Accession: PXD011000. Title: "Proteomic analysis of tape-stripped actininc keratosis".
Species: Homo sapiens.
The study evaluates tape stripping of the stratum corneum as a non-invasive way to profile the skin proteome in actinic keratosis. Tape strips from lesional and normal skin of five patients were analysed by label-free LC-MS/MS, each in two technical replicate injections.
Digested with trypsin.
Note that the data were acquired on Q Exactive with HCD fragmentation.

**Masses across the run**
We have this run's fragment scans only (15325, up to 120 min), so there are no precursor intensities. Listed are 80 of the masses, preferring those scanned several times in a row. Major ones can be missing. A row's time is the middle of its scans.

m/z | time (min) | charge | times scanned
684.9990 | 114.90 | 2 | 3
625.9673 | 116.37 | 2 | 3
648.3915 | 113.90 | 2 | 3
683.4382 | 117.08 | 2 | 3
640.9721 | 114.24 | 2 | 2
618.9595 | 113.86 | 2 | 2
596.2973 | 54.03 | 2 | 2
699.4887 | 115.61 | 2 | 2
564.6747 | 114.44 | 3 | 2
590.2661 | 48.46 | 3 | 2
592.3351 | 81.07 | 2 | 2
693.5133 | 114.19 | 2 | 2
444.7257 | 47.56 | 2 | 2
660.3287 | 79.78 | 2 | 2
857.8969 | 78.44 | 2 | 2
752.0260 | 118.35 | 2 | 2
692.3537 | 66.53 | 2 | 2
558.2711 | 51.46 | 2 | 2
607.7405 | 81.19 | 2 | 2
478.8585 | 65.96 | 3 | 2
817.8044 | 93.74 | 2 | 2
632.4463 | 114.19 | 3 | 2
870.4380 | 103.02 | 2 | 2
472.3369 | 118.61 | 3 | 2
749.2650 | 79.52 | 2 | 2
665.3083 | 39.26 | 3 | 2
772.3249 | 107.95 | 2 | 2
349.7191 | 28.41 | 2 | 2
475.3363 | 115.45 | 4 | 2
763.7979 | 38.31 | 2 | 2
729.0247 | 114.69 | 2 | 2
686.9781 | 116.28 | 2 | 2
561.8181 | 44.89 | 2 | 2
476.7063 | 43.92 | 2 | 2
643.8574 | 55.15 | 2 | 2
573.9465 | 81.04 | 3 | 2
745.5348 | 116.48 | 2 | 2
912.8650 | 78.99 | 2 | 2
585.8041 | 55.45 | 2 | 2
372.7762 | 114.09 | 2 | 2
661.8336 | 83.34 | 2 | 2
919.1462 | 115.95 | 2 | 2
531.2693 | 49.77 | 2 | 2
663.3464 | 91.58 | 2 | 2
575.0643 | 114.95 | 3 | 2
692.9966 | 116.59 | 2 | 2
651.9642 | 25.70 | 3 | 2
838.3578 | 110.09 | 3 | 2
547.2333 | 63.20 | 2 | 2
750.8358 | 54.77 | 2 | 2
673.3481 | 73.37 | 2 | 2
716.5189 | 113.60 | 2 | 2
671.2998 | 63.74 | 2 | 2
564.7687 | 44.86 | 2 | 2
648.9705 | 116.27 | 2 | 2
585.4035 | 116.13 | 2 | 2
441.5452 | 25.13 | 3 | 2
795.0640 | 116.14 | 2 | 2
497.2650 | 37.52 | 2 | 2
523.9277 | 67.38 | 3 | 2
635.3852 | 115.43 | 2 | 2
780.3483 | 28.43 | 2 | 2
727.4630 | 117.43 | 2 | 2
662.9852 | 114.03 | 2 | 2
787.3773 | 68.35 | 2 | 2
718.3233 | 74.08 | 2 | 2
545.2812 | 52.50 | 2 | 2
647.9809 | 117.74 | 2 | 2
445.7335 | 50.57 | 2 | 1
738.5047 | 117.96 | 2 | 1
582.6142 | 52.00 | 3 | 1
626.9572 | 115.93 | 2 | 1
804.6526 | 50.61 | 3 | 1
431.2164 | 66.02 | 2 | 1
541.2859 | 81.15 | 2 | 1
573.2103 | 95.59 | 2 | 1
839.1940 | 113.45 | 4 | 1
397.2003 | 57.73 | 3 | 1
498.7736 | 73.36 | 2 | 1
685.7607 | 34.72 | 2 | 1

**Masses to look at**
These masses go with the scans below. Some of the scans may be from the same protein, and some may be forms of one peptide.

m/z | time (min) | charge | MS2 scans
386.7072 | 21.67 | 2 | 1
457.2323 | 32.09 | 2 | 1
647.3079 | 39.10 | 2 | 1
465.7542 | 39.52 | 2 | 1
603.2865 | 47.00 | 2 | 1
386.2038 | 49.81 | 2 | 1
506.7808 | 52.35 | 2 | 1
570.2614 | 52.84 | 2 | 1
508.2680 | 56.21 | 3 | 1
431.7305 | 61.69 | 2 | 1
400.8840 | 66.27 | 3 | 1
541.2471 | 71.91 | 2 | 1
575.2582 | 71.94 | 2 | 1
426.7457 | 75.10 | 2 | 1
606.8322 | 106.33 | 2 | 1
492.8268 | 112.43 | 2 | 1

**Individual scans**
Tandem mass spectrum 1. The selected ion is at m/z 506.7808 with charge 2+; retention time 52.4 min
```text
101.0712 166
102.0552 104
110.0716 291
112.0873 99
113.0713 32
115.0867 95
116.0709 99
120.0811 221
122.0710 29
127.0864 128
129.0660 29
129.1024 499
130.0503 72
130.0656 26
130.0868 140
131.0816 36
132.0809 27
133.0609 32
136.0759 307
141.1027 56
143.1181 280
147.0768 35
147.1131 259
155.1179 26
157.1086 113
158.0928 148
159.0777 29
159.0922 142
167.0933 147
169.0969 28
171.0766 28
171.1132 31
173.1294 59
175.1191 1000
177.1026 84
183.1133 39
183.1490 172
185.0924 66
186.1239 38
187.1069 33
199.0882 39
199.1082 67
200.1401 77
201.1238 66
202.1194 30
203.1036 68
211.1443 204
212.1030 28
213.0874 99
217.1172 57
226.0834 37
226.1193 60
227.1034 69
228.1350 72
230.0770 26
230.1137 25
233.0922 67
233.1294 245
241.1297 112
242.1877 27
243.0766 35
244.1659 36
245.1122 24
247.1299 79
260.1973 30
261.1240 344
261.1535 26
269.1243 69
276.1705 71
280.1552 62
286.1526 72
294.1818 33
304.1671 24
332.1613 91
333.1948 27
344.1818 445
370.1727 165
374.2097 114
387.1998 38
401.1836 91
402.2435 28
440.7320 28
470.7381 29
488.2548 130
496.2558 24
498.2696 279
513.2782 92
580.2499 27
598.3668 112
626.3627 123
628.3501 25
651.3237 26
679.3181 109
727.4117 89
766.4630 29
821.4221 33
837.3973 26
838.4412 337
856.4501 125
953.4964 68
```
Annotation: 175.1191 is y1 +R | 387.1998 is y3 +PD | 727.4117 is y6 +VQL | 856.4501 is y7 +E | 286.1526 is b2 +RE | 513.2782 is b4 +VQ | 626.3627 is b5 +L | 838.4412 is b7 +PD | 157.1086 is y1-H2O | 158.0928 is y1-NH3 | 370.1727 is y3-NH3 | 269.1243 is b2-NH3 | 496.2558 is b4-NH3 | 821.4221 is b7-NH3 | 598.3668 is a5 | 498.2696 is precursor-NH3 2+ | 101.0712 is imm Q | 102.0552 is imm E | 112.0873 is imm R-NH3
Shortlist: {"REVQLPDR": "99%"}

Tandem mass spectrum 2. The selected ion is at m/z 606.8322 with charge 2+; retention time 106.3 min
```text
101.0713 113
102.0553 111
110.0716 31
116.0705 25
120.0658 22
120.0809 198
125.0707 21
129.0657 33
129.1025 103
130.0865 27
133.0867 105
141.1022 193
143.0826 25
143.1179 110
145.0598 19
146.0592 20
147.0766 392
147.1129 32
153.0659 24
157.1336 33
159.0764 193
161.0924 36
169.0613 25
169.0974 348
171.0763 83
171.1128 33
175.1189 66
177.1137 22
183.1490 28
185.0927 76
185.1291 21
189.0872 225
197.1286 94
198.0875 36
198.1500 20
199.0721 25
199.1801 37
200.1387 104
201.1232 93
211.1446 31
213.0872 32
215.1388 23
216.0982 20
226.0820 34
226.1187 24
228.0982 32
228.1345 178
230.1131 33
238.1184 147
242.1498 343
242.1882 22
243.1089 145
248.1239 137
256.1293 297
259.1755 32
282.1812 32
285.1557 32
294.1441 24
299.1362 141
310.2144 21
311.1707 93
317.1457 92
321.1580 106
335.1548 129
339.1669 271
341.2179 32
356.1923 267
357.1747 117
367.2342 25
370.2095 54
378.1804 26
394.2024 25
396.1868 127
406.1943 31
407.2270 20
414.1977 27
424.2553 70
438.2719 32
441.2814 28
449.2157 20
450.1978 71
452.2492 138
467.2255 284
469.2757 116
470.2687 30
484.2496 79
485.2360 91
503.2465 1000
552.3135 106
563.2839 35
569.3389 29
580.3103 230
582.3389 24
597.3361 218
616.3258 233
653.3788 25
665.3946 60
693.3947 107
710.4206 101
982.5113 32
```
Annotation: 147.0766 is y2 +GA | 248.1239 is y3 +T | 335.1548 is y4 +S | 406.1943 is y5 +A | 503.2465 is y6 +P | 616.3258 is y7 +I | 129.0657 is b2 +GA | 242.1498 is b3 +L | 370.2095 is b4 +Q | 484.2496 is b5 +N | 597.3361 is b6 +I | 710.4206 is b7 +I | 230.1131 is y3-H2O | 317.1457 is y4-H2O | 485.2360 is y6-H2O | 467.2255 is b5-NH3 | 580.3103 is b6-NH3 | 693.3947 is b7-NH3 | 101.0713 is a2 | 569.3389 is a6 | 238.1184 is int(PAS-H2O) | 256.1293 is int(PAS) | 282.1812 is int(IPA) | 341.2179 is int(NII) | 356.1923 is int(LQN) | 357.1747 is int(PAST) | 414.1977 is int(PASTG) | 438.2719 is int(NIIP) | 469.2757 is int(LQNI)
Shortlist: {"GALQNIIPASTGA": "99%"}

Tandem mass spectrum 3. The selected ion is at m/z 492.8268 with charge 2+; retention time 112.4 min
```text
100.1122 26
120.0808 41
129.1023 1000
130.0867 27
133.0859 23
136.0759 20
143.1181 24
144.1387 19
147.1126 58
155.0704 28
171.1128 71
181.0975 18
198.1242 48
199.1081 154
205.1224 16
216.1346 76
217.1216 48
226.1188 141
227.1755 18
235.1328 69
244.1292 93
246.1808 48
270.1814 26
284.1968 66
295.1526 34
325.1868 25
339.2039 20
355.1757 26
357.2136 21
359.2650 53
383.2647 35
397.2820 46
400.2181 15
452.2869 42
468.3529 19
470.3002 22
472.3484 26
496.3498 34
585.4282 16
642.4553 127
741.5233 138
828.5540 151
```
Annotation: 147.1126 is y1 +K | 246.1808 is y2 +V | 359.2650 is y3 +L | 472.3484 is y4 +L | 585.4282 is y5 +L | 642.4553 is y6 +G | 741.5233 is y7 +V | 828.5540 is y8 +S | 244.1292 is b2 +[+57.0215]-VS | 400.2181 is b4 +VG | 130.0867 is y1-NH3 | 226.1188 is b2-H2O | 325.1868 is b3-H2O | 129.1023 is a1 | 216.1346 is a2 | 143.1181 is int(GL-CO) | 171.1128 is int(GL) | 227.1755 is int(LL) | 270.1814 is int(VGL) | 284.1968 is int(GLL) | 357.2136 is int(SVGL) | 383.2647 is int(VGLL) | 397.2820 is int(GLLL)
Shortlist: {"[+57.0215]-VSVGLLLVK": "85%", "something unlisted": "15%"}

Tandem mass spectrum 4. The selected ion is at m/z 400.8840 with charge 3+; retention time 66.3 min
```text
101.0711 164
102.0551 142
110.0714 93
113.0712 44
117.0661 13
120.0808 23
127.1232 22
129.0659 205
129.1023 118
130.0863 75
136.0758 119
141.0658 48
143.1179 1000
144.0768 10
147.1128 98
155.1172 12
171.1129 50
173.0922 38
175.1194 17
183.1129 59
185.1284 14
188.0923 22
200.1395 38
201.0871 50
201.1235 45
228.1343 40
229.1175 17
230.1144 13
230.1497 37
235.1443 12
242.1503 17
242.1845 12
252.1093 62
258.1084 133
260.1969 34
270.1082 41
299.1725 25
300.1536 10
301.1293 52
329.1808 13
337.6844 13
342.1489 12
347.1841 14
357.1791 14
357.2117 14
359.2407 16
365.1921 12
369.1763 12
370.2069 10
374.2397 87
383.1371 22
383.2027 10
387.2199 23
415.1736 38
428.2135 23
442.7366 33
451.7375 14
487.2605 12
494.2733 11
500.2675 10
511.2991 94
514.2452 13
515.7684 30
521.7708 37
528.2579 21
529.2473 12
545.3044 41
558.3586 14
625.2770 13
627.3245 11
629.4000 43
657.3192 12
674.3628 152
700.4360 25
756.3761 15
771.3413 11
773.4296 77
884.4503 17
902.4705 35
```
Annotation: 147.1128 is y1 +K | 260.1969 is y2 +L | 374.2397 is y3 +N | 511.2991 is y4 +H | 674.3628 is y5 +Y | 337.6844 is y5 2+ | 773.4296 is y6 +V | 387.2199 is y6 2+ | 902.4705 is y7 +E | 451.7375 is y7 2+ | 487.2605 is y8 2+ +A | 515.7684 is y9 2+ +G | 171.1129 is b1 +[+57.0215]-I | 228.1343 is b2 +G | 299.1725 is b3 +A | 428.2135 is b4 +E | 129.1023 is y1-H2O | 130.0863 is y1-NH3 | 242.1845 is y2-H2O | 357.2117 is y3-NH3 | 494.2733 is y4-NH3 | 442.7366 is y7-H2O 2+ | 143.1179 is a1 | 200.1395 is a2 | 101.0711 is int(GA-CO) | 129.0659 is int(GA) | 173.0922 is int(AE-CO) | 201.0871 is int(AE) | 201.1235 is int(EV-CO) | 229.1175 is int(EV) | 252.1093 is int(HN) | 258.1084 is int(GAE) | 300.1536 is int(AEV) | 301.1293 is int(YH) | 357.1791 is int(GAEV) | 365.1921 is int(HNL) | 415.1736 is int(YHN) | 528.2579 is int(YHNL) | 102.0551 is imm E | 110.0714 is imm H | 136.0758 is imm Y
Shortlist: {"[+57.0215]-IGAEVYHNLK": "85%", "something unlisted": "15%"}

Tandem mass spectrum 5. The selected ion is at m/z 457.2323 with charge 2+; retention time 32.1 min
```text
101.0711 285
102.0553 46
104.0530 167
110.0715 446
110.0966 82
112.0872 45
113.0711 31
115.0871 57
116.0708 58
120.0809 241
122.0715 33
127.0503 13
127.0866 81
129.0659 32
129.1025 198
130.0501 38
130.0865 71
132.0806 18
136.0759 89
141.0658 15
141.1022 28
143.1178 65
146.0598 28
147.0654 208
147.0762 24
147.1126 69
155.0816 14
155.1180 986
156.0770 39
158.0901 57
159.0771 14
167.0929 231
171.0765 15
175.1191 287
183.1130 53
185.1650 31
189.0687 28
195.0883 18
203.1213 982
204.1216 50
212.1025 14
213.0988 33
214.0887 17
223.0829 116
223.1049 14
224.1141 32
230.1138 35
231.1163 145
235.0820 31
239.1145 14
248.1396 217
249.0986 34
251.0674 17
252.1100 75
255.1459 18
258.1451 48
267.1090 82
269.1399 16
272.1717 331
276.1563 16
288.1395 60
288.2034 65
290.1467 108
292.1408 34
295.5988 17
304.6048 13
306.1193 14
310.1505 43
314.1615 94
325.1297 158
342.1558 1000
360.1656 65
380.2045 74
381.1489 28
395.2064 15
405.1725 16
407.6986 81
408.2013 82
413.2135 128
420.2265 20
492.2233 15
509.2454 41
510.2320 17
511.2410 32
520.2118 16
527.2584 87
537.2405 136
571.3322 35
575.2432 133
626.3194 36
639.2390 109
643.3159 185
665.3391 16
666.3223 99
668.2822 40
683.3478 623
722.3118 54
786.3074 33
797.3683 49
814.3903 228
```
Annotation: 147.1126 is y1 +K | 276.1563 is y2 +E | 413.2135 is y3 +H | 527.2584 is y4 +N | 626.3194 is y5 +V | 683.3478 is y6 +G | 814.3903 is y7 +M | 407.6986 is y7 2+ | 231.1163 is b2 +VM | 288.1395 is b3 +G | 129.1025 is y1-H2O | 130.0865 is y1-NH3 | 258.1451 is y2-H2O | 395.2064 is y3-H2O | 509.2454 is y4-H2O | 510.2320 is y4-NH3 | 665.3391 is y6-H2O | 666.3223 is y6-NH3 | 797.3683 is y7-NH3 | 203.1213 is a2 | 408.2013 is int(GVNH) | 102.0553 is imm E | 104.0530 is imm M | 110.0715 is imm H
Shortlist: {"VMGVNHEK": "99%"}

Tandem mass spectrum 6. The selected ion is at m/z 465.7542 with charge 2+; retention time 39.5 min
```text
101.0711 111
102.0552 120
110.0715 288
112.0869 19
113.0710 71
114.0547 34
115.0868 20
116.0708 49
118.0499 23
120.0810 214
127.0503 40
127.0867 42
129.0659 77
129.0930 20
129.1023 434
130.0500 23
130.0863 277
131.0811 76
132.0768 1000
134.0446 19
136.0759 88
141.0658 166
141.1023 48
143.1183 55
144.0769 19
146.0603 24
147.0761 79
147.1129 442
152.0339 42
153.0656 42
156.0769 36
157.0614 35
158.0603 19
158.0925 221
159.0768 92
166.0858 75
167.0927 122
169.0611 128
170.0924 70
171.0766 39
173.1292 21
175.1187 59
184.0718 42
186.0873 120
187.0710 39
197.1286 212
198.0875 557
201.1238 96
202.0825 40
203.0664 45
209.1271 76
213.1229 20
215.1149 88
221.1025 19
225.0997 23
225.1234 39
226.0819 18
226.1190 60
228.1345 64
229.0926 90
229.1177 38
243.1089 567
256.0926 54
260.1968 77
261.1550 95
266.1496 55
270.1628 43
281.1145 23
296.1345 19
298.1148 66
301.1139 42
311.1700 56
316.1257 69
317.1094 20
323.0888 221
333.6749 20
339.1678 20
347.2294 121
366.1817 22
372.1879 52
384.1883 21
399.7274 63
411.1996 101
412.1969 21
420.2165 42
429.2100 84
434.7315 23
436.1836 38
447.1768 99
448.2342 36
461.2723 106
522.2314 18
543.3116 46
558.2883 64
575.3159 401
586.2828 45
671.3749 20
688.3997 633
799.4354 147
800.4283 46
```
Annotation: none
Shortlist: not identified

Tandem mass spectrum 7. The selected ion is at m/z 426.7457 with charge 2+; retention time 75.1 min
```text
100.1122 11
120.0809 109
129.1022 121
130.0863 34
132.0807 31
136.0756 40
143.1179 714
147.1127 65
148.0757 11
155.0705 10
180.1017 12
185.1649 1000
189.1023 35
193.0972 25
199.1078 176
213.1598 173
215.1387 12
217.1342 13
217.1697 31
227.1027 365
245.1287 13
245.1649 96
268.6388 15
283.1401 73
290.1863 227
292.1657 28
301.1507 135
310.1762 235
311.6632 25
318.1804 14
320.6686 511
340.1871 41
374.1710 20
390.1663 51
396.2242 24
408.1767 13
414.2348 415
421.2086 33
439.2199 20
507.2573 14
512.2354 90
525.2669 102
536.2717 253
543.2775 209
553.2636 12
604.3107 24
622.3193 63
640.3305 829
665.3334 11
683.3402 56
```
Annotation: 147.1127 is y1 +K | 301.1507 is y3 +N[-17.0265]G | 414.2348 is y4 +L | 543.2775 is y5 +E | 640.3305 is y6 +P | 320.6686 is y6 2+ | 213.1598 is b2 +VI | 129.1022 is y1-H2O | 130.0863 is y1-NH3 | 283.1401 is y3-H2O | 396.2242 is y4-H2O | 199.1078 is y4-NH3 2+ | 525.2669 is y5-H2O | 622.3193 is y6-H2O | 311.6632 is y6-H2O 2+ | 185.1649 is a2 | 227.1027 is int(PE) | 340.1871 is int(IPE)
Shortlist: {"VIPELN[-17.0265]GK": "70%", "something unlisted": "30%"}

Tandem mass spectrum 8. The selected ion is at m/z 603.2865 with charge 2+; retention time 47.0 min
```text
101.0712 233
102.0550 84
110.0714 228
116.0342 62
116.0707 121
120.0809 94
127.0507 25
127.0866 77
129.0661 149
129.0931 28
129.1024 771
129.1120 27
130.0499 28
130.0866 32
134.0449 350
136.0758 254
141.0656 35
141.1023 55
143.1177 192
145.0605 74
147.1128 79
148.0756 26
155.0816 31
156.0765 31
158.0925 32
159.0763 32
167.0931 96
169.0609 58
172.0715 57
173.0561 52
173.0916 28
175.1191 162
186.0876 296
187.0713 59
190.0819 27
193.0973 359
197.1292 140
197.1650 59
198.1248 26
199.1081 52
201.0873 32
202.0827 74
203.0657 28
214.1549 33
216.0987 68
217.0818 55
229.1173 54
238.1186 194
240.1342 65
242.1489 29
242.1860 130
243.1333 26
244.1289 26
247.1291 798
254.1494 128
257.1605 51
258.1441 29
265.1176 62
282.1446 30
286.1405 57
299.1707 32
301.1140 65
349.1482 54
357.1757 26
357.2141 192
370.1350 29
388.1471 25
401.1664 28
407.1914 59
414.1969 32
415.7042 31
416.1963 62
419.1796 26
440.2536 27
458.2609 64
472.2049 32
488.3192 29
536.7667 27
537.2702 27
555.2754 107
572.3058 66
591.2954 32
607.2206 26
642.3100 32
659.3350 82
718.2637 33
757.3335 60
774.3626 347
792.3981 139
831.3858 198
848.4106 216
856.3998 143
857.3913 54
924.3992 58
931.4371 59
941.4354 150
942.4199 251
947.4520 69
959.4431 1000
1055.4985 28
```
Annotation: 134.0449 is y1 +D | 247.1291 is y2 +L | 242.1860 is b2 +KL | 357.2141 is b3 +D | 458.2609 is b4 +T | 572.3058 is b5 +N | 659.3350 is b6 +S | 774.3626 is b7 +D | 831.3858 is b8 +G | 416.1963 is b8 2+ | 959.4431 is b9 +Q | 536.7667 is b10 2+ +L | 116.0342 is y1-H2O | 229.1173 is y2-H2O | 357.1757 is y3-H2O | 414.1969 is y4-H2O | 440.2536 is b4-H2O | 555.2754 is b5-NH3 | 642.3100 is b6-NH3 | 757.3335 is b7-NH3 | 407.1914 is b8-H2O 2+ | 941.4354 is b9-H2O | 942.4199 is b9-NH3 | 1055.4985 is b10-NH3 | 299.1707 is int(GQL) | 301.1140 is int(DGQ) | 388.1471 is int(SDGQ) | 101.0712 is imm Q | 537.2702 is b10 2+ isotope
Shortlist: {"KLDTNSDGQLD": "99%"}

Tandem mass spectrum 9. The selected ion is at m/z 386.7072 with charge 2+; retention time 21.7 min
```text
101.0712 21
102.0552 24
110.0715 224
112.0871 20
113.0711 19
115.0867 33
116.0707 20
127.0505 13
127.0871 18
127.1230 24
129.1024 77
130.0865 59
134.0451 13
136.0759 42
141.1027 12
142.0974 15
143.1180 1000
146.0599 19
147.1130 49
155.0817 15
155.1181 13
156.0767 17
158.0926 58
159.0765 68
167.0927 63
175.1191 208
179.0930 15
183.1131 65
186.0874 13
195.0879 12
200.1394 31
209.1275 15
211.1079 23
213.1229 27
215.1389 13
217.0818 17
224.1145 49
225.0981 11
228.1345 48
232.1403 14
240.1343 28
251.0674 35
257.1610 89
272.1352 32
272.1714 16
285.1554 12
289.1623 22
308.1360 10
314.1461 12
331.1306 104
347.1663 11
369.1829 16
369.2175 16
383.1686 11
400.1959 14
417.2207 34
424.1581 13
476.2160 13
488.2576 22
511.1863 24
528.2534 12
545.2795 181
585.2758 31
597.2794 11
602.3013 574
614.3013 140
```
Annotation: 175.1191 is y1 +R | 289.1623 is y2 +N | 417.2207 is y3 +Q | 488.2576 is y4 +A | 545.2795 is y5 +G | 602.3013 is y6 +G | 228.1345 is b2 +[+57.0215]-IG | 285.1554 is b3 +G | 158.0926 is y1-NH3 | 272.1352 is y2-NH3 | 400.1959 is y3-NH3 | 528.2534 is y5-NH3 | 585.2758 is y6-NH3 | 143.1180 is a1 | 200.1394 is a2 | 257.1610 is a3 | 186.0874 is int(GGA) | 314.1461 is int(AQN) | 101.0712 is imm Q | 112.0871 is imm R-NH3
Shortlist: {"[+57.0215]-IGGAQNR": "80%", "something unlisted": "20%"}

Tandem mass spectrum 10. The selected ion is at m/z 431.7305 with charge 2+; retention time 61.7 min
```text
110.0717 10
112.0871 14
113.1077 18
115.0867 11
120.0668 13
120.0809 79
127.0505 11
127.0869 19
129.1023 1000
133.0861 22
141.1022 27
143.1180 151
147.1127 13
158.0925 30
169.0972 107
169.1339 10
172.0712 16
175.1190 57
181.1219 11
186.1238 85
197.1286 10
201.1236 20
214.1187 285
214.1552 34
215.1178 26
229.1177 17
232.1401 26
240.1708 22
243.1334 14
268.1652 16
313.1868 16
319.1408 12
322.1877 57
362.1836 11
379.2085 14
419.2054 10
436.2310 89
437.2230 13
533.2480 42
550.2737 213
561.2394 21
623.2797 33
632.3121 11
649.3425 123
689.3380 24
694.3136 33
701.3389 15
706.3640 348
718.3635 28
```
Annotation: 175.1190 is y1 +R | 232.1401 is y2 +G | 379.2085 is y3 +F | 436.2310 is y4 +G | 550.2737 is y5 +N | 649.3425 is y6 +V | 706.3640 is y7 +G | 214.1187 is b2 +[+57.0215]-VG | 313.1868 is b3 +V | 158.0925 is y1-NH3 | 362.1836 is y3-NH3 | 419.2054 is y4-NH3 | 533.2480 is y5-NH3 | 632.3121 is y6-NH3 | 689.3380 is y7-NH3 | 129.1023 is a1 | 186.1238 is a2 | 172.0712 is int(NG) | 319.1408 is int(NGF) | 112.0871 is imm R-NH3 | 120.0809 is imm F
Shortlist: {"[+57.0215]-VGVNGFGR": "85%", "something unlisted": "15%"}

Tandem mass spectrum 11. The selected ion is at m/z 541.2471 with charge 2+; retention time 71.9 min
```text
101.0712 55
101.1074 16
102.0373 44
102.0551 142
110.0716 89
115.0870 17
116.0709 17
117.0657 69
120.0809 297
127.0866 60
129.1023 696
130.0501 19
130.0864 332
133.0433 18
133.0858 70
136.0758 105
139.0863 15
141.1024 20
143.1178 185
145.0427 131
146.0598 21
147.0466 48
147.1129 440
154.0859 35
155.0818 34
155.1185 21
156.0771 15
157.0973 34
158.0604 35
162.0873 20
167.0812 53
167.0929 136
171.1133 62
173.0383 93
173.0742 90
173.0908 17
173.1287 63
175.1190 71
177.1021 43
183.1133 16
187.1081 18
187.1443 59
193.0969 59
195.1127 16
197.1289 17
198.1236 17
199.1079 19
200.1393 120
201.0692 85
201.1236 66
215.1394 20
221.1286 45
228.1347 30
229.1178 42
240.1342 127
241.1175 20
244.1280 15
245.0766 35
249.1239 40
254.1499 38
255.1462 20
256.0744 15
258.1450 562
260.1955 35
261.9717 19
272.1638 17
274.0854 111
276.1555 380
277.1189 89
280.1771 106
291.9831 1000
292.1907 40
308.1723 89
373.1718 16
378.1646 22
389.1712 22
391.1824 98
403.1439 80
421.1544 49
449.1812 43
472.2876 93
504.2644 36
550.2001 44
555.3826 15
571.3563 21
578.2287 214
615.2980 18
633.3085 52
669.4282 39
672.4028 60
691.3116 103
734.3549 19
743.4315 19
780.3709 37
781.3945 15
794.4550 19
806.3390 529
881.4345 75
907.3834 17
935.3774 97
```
Annotation: 147.1129 is y1 +K | 276.1555 is y2 +E | 391.1824 is y3 +D | 504.2644 is y4 +I | 633.3085 is y5 +E | 780.3709 is y6 +F | 449.1812 is b4 | 578.2287 is b5 +E | 691.3116 is b6 +I | 806.3390 is b7 +D | 935.3774 is b8 +E | 129.1023 is y1-H2O | 130.0864 is y1-NH3 | 258.1450 is y2-H2O | 373.1718 is y3-H2O | 615.2980 is y5-H2O | 155.0818 is b2-CH4SO | 201.0692 is b2-H2O | 907.3834 is a8 | 101.1074 is imm K | 102.0551 is imm E | 120.0809 is imm F
Shortlist: {"M[+15.9949]AT[-18.0106]FEIDEK": "25%", "something unlisted": "75%"}

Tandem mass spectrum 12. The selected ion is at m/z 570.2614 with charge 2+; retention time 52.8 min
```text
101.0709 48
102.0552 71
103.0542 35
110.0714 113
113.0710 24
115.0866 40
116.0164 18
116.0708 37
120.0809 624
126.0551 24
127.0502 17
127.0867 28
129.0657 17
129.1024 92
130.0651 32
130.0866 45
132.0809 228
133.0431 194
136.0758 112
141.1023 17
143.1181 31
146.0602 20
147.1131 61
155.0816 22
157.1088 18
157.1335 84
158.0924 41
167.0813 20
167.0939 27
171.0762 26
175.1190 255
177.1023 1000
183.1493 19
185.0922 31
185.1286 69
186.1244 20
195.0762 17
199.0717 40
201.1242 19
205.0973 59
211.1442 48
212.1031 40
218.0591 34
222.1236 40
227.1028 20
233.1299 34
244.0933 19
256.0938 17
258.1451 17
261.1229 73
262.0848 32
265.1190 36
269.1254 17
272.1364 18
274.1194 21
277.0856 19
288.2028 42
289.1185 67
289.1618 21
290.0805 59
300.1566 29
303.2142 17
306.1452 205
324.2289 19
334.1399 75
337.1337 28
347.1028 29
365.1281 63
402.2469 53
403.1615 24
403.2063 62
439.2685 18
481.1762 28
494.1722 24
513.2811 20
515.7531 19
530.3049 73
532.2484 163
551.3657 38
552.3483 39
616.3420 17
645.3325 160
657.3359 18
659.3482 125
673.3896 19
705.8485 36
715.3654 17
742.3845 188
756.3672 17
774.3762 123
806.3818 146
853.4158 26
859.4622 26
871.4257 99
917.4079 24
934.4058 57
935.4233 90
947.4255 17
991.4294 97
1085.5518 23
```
Annotation: 175.1190 is y1 +R | 288.2028 is y2 +L | 402.2469 is y3 +N | 530.3049 is y4 +Q | 659.3482 is y5 +E | 806.3818 is y6 +M[+15.9949] | 935.4233 is y7 +E | 205.0973 is b1 +[+57.0215]-F | 334.1399 is b2 +E | 481.1762 is b3 +M[+15.9949] | 157.1088 is y1-H2O | 158.0924 is y1-NH3 | 513.2811 is y4-NH3 | 742.3845 is y6-CH4SO | 871.4257 is y7-CH4SO | 917.4079 is y7-H2O | 177.1023 is a1 | 306.1452 is a2 | 277.0856 is int(EM[+15.9949]) | 101.0709 is imm Q | 102.0552 is imm E | 120.0809 is imm F
Shortlist: {"[+57.0215]-FEM[+15.9949]EQNLR": "85%", "something unlisted": "15%"}

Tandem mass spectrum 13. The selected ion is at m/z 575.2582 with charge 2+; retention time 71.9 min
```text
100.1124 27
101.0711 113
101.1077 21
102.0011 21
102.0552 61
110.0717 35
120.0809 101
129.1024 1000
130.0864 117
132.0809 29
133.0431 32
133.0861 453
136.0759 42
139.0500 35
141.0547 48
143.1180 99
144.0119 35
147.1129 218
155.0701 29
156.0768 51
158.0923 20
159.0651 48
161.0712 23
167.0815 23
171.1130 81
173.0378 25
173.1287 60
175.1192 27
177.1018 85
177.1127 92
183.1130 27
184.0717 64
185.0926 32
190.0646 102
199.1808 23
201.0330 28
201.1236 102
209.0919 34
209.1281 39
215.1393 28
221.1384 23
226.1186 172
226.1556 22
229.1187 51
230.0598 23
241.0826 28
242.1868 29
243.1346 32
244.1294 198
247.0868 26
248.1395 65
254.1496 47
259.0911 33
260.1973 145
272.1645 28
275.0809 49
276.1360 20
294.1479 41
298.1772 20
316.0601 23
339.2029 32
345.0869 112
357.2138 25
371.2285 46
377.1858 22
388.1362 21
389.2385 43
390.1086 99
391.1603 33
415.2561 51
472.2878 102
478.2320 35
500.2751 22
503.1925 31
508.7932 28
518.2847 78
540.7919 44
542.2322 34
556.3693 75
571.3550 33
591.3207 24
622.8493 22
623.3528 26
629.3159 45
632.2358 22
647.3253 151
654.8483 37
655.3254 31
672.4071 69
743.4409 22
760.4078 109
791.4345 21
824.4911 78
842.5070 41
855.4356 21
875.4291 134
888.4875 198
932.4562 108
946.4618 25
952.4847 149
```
Annotation: 147.1129 is y1 +K | 260.1973 is y2 +L | 389.2385 is y3 +E | 518.2847 is y4 +E | 647.3253 is y5 +E | 760.4078 is y6 +L | 875.4291 is y7 +D | 932.4562 is y8 +G | 275.0809 is b2 +[+57.0215]-C[+57.0215]G | 390.1086 is b3 +D | 503.1925 is b4 +L | 632.2358 is b5 +E | 129.1024 is y1-H2O | 130.0864 is y1-NH3 | 242.1868 is y2-H2O | 371.2285 is y3-H2O | 500.2751 is y4-H2O | 629.3159 is y5-H2O | 190.0646 is a1 | 247.0868 is a2 | 388.1362 is int(EEE) | 101.1077 is imm K | 102.0552 is imm E | 133.0431 is imm C(cam)
Shortlist: {"[+57.0215]-C[+57.0215]GDLEEELK": "90%"}

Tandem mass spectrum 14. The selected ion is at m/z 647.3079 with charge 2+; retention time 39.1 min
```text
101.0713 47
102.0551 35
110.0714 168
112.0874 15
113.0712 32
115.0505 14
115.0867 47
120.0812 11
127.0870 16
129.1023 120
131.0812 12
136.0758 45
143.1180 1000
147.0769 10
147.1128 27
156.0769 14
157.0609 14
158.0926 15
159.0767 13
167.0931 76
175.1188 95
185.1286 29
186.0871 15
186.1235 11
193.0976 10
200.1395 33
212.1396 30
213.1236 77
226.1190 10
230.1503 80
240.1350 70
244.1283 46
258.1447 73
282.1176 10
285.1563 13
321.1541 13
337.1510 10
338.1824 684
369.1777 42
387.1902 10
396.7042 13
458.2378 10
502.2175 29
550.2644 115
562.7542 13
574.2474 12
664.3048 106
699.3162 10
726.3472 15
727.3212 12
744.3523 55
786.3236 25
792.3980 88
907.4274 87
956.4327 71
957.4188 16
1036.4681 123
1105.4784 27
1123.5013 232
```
Annotation: 175.1188 is y1 +R | 338.1824 is y2 +Y | 550.2644 is y4 +PD | 664.3048 is y5 +N | 792.3980 is y6 +K | 396.7042 is y6 2+ | 907.4274 is y7 +D | 1036.4681 is y8 +E | 1123.5013 is y9 +S | 258.1447 is b2 +[+57.0215]-IS | 387.1902 is b3 +E | 502.2175 is b4 +D | 744.3523 is b6 +KN | 956.4327 is b8 +PD | 158.0926 is y1-NH3 | 321.1541 is y2-NH3 | 240.1350 is b2-H2O | 369.1777 is b3-H2O | 726.3472 is b6-H2O | 727.3212 is b6-NH3 | 143.1180 is a1 | 230.1503 is a2 | 244.1283 is int(DK) | 102.0551 is imm E | 112.0874 is imm R-NH3 | 136.0758 is imm Y
Shortlist: {"[+57.0215]-ISEDKNPDYR": "80%", "something unlisted": "20%"}

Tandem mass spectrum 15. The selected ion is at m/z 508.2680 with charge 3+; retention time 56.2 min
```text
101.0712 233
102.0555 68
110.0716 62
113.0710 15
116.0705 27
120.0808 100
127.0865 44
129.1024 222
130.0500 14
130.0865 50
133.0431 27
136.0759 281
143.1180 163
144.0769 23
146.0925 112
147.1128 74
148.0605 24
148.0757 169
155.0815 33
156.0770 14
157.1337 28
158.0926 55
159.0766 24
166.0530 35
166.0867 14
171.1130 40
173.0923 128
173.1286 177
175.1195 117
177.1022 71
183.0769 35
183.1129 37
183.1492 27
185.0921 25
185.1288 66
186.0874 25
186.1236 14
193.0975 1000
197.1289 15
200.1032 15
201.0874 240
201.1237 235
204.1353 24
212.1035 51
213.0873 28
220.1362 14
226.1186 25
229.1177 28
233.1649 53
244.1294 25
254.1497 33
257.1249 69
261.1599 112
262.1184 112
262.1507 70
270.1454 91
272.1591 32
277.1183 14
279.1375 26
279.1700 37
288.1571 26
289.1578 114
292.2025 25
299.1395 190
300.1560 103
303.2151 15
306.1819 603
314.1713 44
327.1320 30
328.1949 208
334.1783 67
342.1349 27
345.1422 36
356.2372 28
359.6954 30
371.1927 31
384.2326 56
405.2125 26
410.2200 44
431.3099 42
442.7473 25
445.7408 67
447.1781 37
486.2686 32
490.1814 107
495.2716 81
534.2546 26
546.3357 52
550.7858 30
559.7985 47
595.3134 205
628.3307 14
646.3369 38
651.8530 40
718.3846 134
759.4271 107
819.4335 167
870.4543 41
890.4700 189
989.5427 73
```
Annotation: 175.1195 is y1 +R | 303.2151 is y2 +K | 431.3099 is y3 +K | 546.3357 is y4 +D | 718.3846 is y6 +GD | 359.6954 is y6 2+ | 819.4335 is y7 +T | 410.2200 is y7 2+ | 890.4700 is y8 +A | 445.7408 is y8 2+ | 989.5427 is y9 +V | 495.2716 is y9 2+ | 559.7985 is y10 2+ +E | 595.3134 is y11 2+ +A | 651.8530 is y12 2+ +L | 334.1783 is b2 +[+57.0215]-YL | 405.2125 is b3 +A | 534.2546 is b4 +E | 158.0926 is y1-NH3 | 486.2686 is y9-H2O 2+ | 550.7858 is y10-H2O 2+ | 193.0975 is a1 | 306.1819 is a2 | 143.1180 is int(VA-CO) | 155.0815 is int(AT-H2O) | 157.1337 is int(LA-CO) | 159.0766 is int(TG) | 171.1130 is int(VA) | 173.0923 is int(AT) | 183.0769 is int(AE-H2O) | 185.1288 is int(LA) | 201.0874 is int(AE) | 201.1237 is int(EV-CO) | 229.1177 is int(EV) | 244.1294 is int(DK) | 254.1497 is int(VAT-H2O) | 272.1591 is int(VAT) | 300.1560 is int(AEV) | 314.1713 is int(LAE) | 345.1422 is int(ATGD) | 371.1927 is int(AEVA) | 102.0555 is imm E | 136.0759 is imm Y
Shortlist: {"[+57.0215]-YLAEVATGDDKKR": "85%", "something unlisted": "15%"}

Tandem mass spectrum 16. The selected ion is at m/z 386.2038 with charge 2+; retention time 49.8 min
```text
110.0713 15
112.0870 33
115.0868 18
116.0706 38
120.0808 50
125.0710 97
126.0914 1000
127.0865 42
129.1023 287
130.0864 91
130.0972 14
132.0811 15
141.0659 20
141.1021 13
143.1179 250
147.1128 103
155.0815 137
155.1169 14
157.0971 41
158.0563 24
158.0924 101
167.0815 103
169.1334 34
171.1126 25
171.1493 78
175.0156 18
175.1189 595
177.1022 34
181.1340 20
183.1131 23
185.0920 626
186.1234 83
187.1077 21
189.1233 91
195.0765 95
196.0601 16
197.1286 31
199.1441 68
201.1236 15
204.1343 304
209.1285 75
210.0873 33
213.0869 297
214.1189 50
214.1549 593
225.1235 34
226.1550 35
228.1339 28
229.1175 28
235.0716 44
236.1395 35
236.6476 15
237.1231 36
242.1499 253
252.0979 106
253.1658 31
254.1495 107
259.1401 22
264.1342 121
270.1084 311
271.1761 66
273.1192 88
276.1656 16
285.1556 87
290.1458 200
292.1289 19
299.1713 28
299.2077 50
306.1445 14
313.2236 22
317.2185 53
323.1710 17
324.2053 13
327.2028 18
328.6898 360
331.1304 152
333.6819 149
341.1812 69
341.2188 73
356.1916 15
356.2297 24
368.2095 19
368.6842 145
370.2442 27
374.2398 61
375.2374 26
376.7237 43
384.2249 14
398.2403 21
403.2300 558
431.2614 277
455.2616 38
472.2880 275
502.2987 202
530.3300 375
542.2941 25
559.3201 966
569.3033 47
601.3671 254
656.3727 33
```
Annotation: 175.1189 is y1 +R | 290.1458 is y2 +D | 403.2300 is y3 +L | 502.2987 is y4 +V | 559.3201 is y5 +G | 656.3727 is y6 +P | 328.6898 is y6 2+ | 213.0869 is b2 +DP | 270.1084 is b3 +G | 158.0924 is y1-NH3 | 273.1192 is y2-NH3 | 542.2941 is y5-NH3 | 195.0765 is b2-H2O | 252.0979 is b3-H2O | 185.0920 is a2 | 254.1495 is int(PGV) | 112.0870 is imm R-NH3
Shortlist: {"DPGVLDR": "99%"}

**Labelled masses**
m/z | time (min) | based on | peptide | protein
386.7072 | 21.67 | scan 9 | [+57.0215]-IGGAQNR (uncertain) | MIF, if the peptide is right
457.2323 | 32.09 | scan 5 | VMGVNHEK | GAPDH
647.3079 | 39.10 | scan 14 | [+57.0215]-ISEDKNPDYR (uncertain) | JUP, if the peptide is right
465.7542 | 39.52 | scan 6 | unassigned | -
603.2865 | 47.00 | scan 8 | KLDTNSDGQLD | S100A11
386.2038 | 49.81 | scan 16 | DPGVLDR | S100A11
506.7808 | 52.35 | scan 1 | REVQLPDR | IDE
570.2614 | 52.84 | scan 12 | [+57.0215]-FEM[+15.9949]EQNLR | KRT9 (or a close relative)
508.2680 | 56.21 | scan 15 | [+57.0215]-YLAEVATGDDKKR | SFN
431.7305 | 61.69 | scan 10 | [+57.0215]-VGVNGFGR | GAPDH
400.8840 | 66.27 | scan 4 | [+57.0215]-IGAEVYHNLK | ENO1
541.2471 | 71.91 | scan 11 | M[+15.9949]AT[-18.0106]FEIDEK (only a guess) | IDE, if the peptide is right
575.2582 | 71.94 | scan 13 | [+57.0215]-C[+57.0215]GDLEEELK | TPM4 (or a close relative)
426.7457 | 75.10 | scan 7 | VIPELN[-17.0265]GK (uncertain) | GAPDH, if the peptide is right
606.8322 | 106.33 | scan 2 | GALQNIIPASTGA | GAPDH
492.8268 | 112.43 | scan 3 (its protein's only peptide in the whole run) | [+57.0215]-VSVGLLLVK | ZG16B (rests on one peptide)

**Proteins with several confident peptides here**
- Scans 2, 5 and 10: 3 peptides of Glyceraldehyde-3-phosphate dehydrogenase (GAPDH, P04406). These scans cover residues 6-13, 132-139 and 201-213 of its 335 residues. Scan 7 may belong here too.
- Scans 8 and 16: 2 peptides of Protein S100-A11 (S100A11, P31949). These scans cover residues 56-62 and 66-76 of its 105 residues.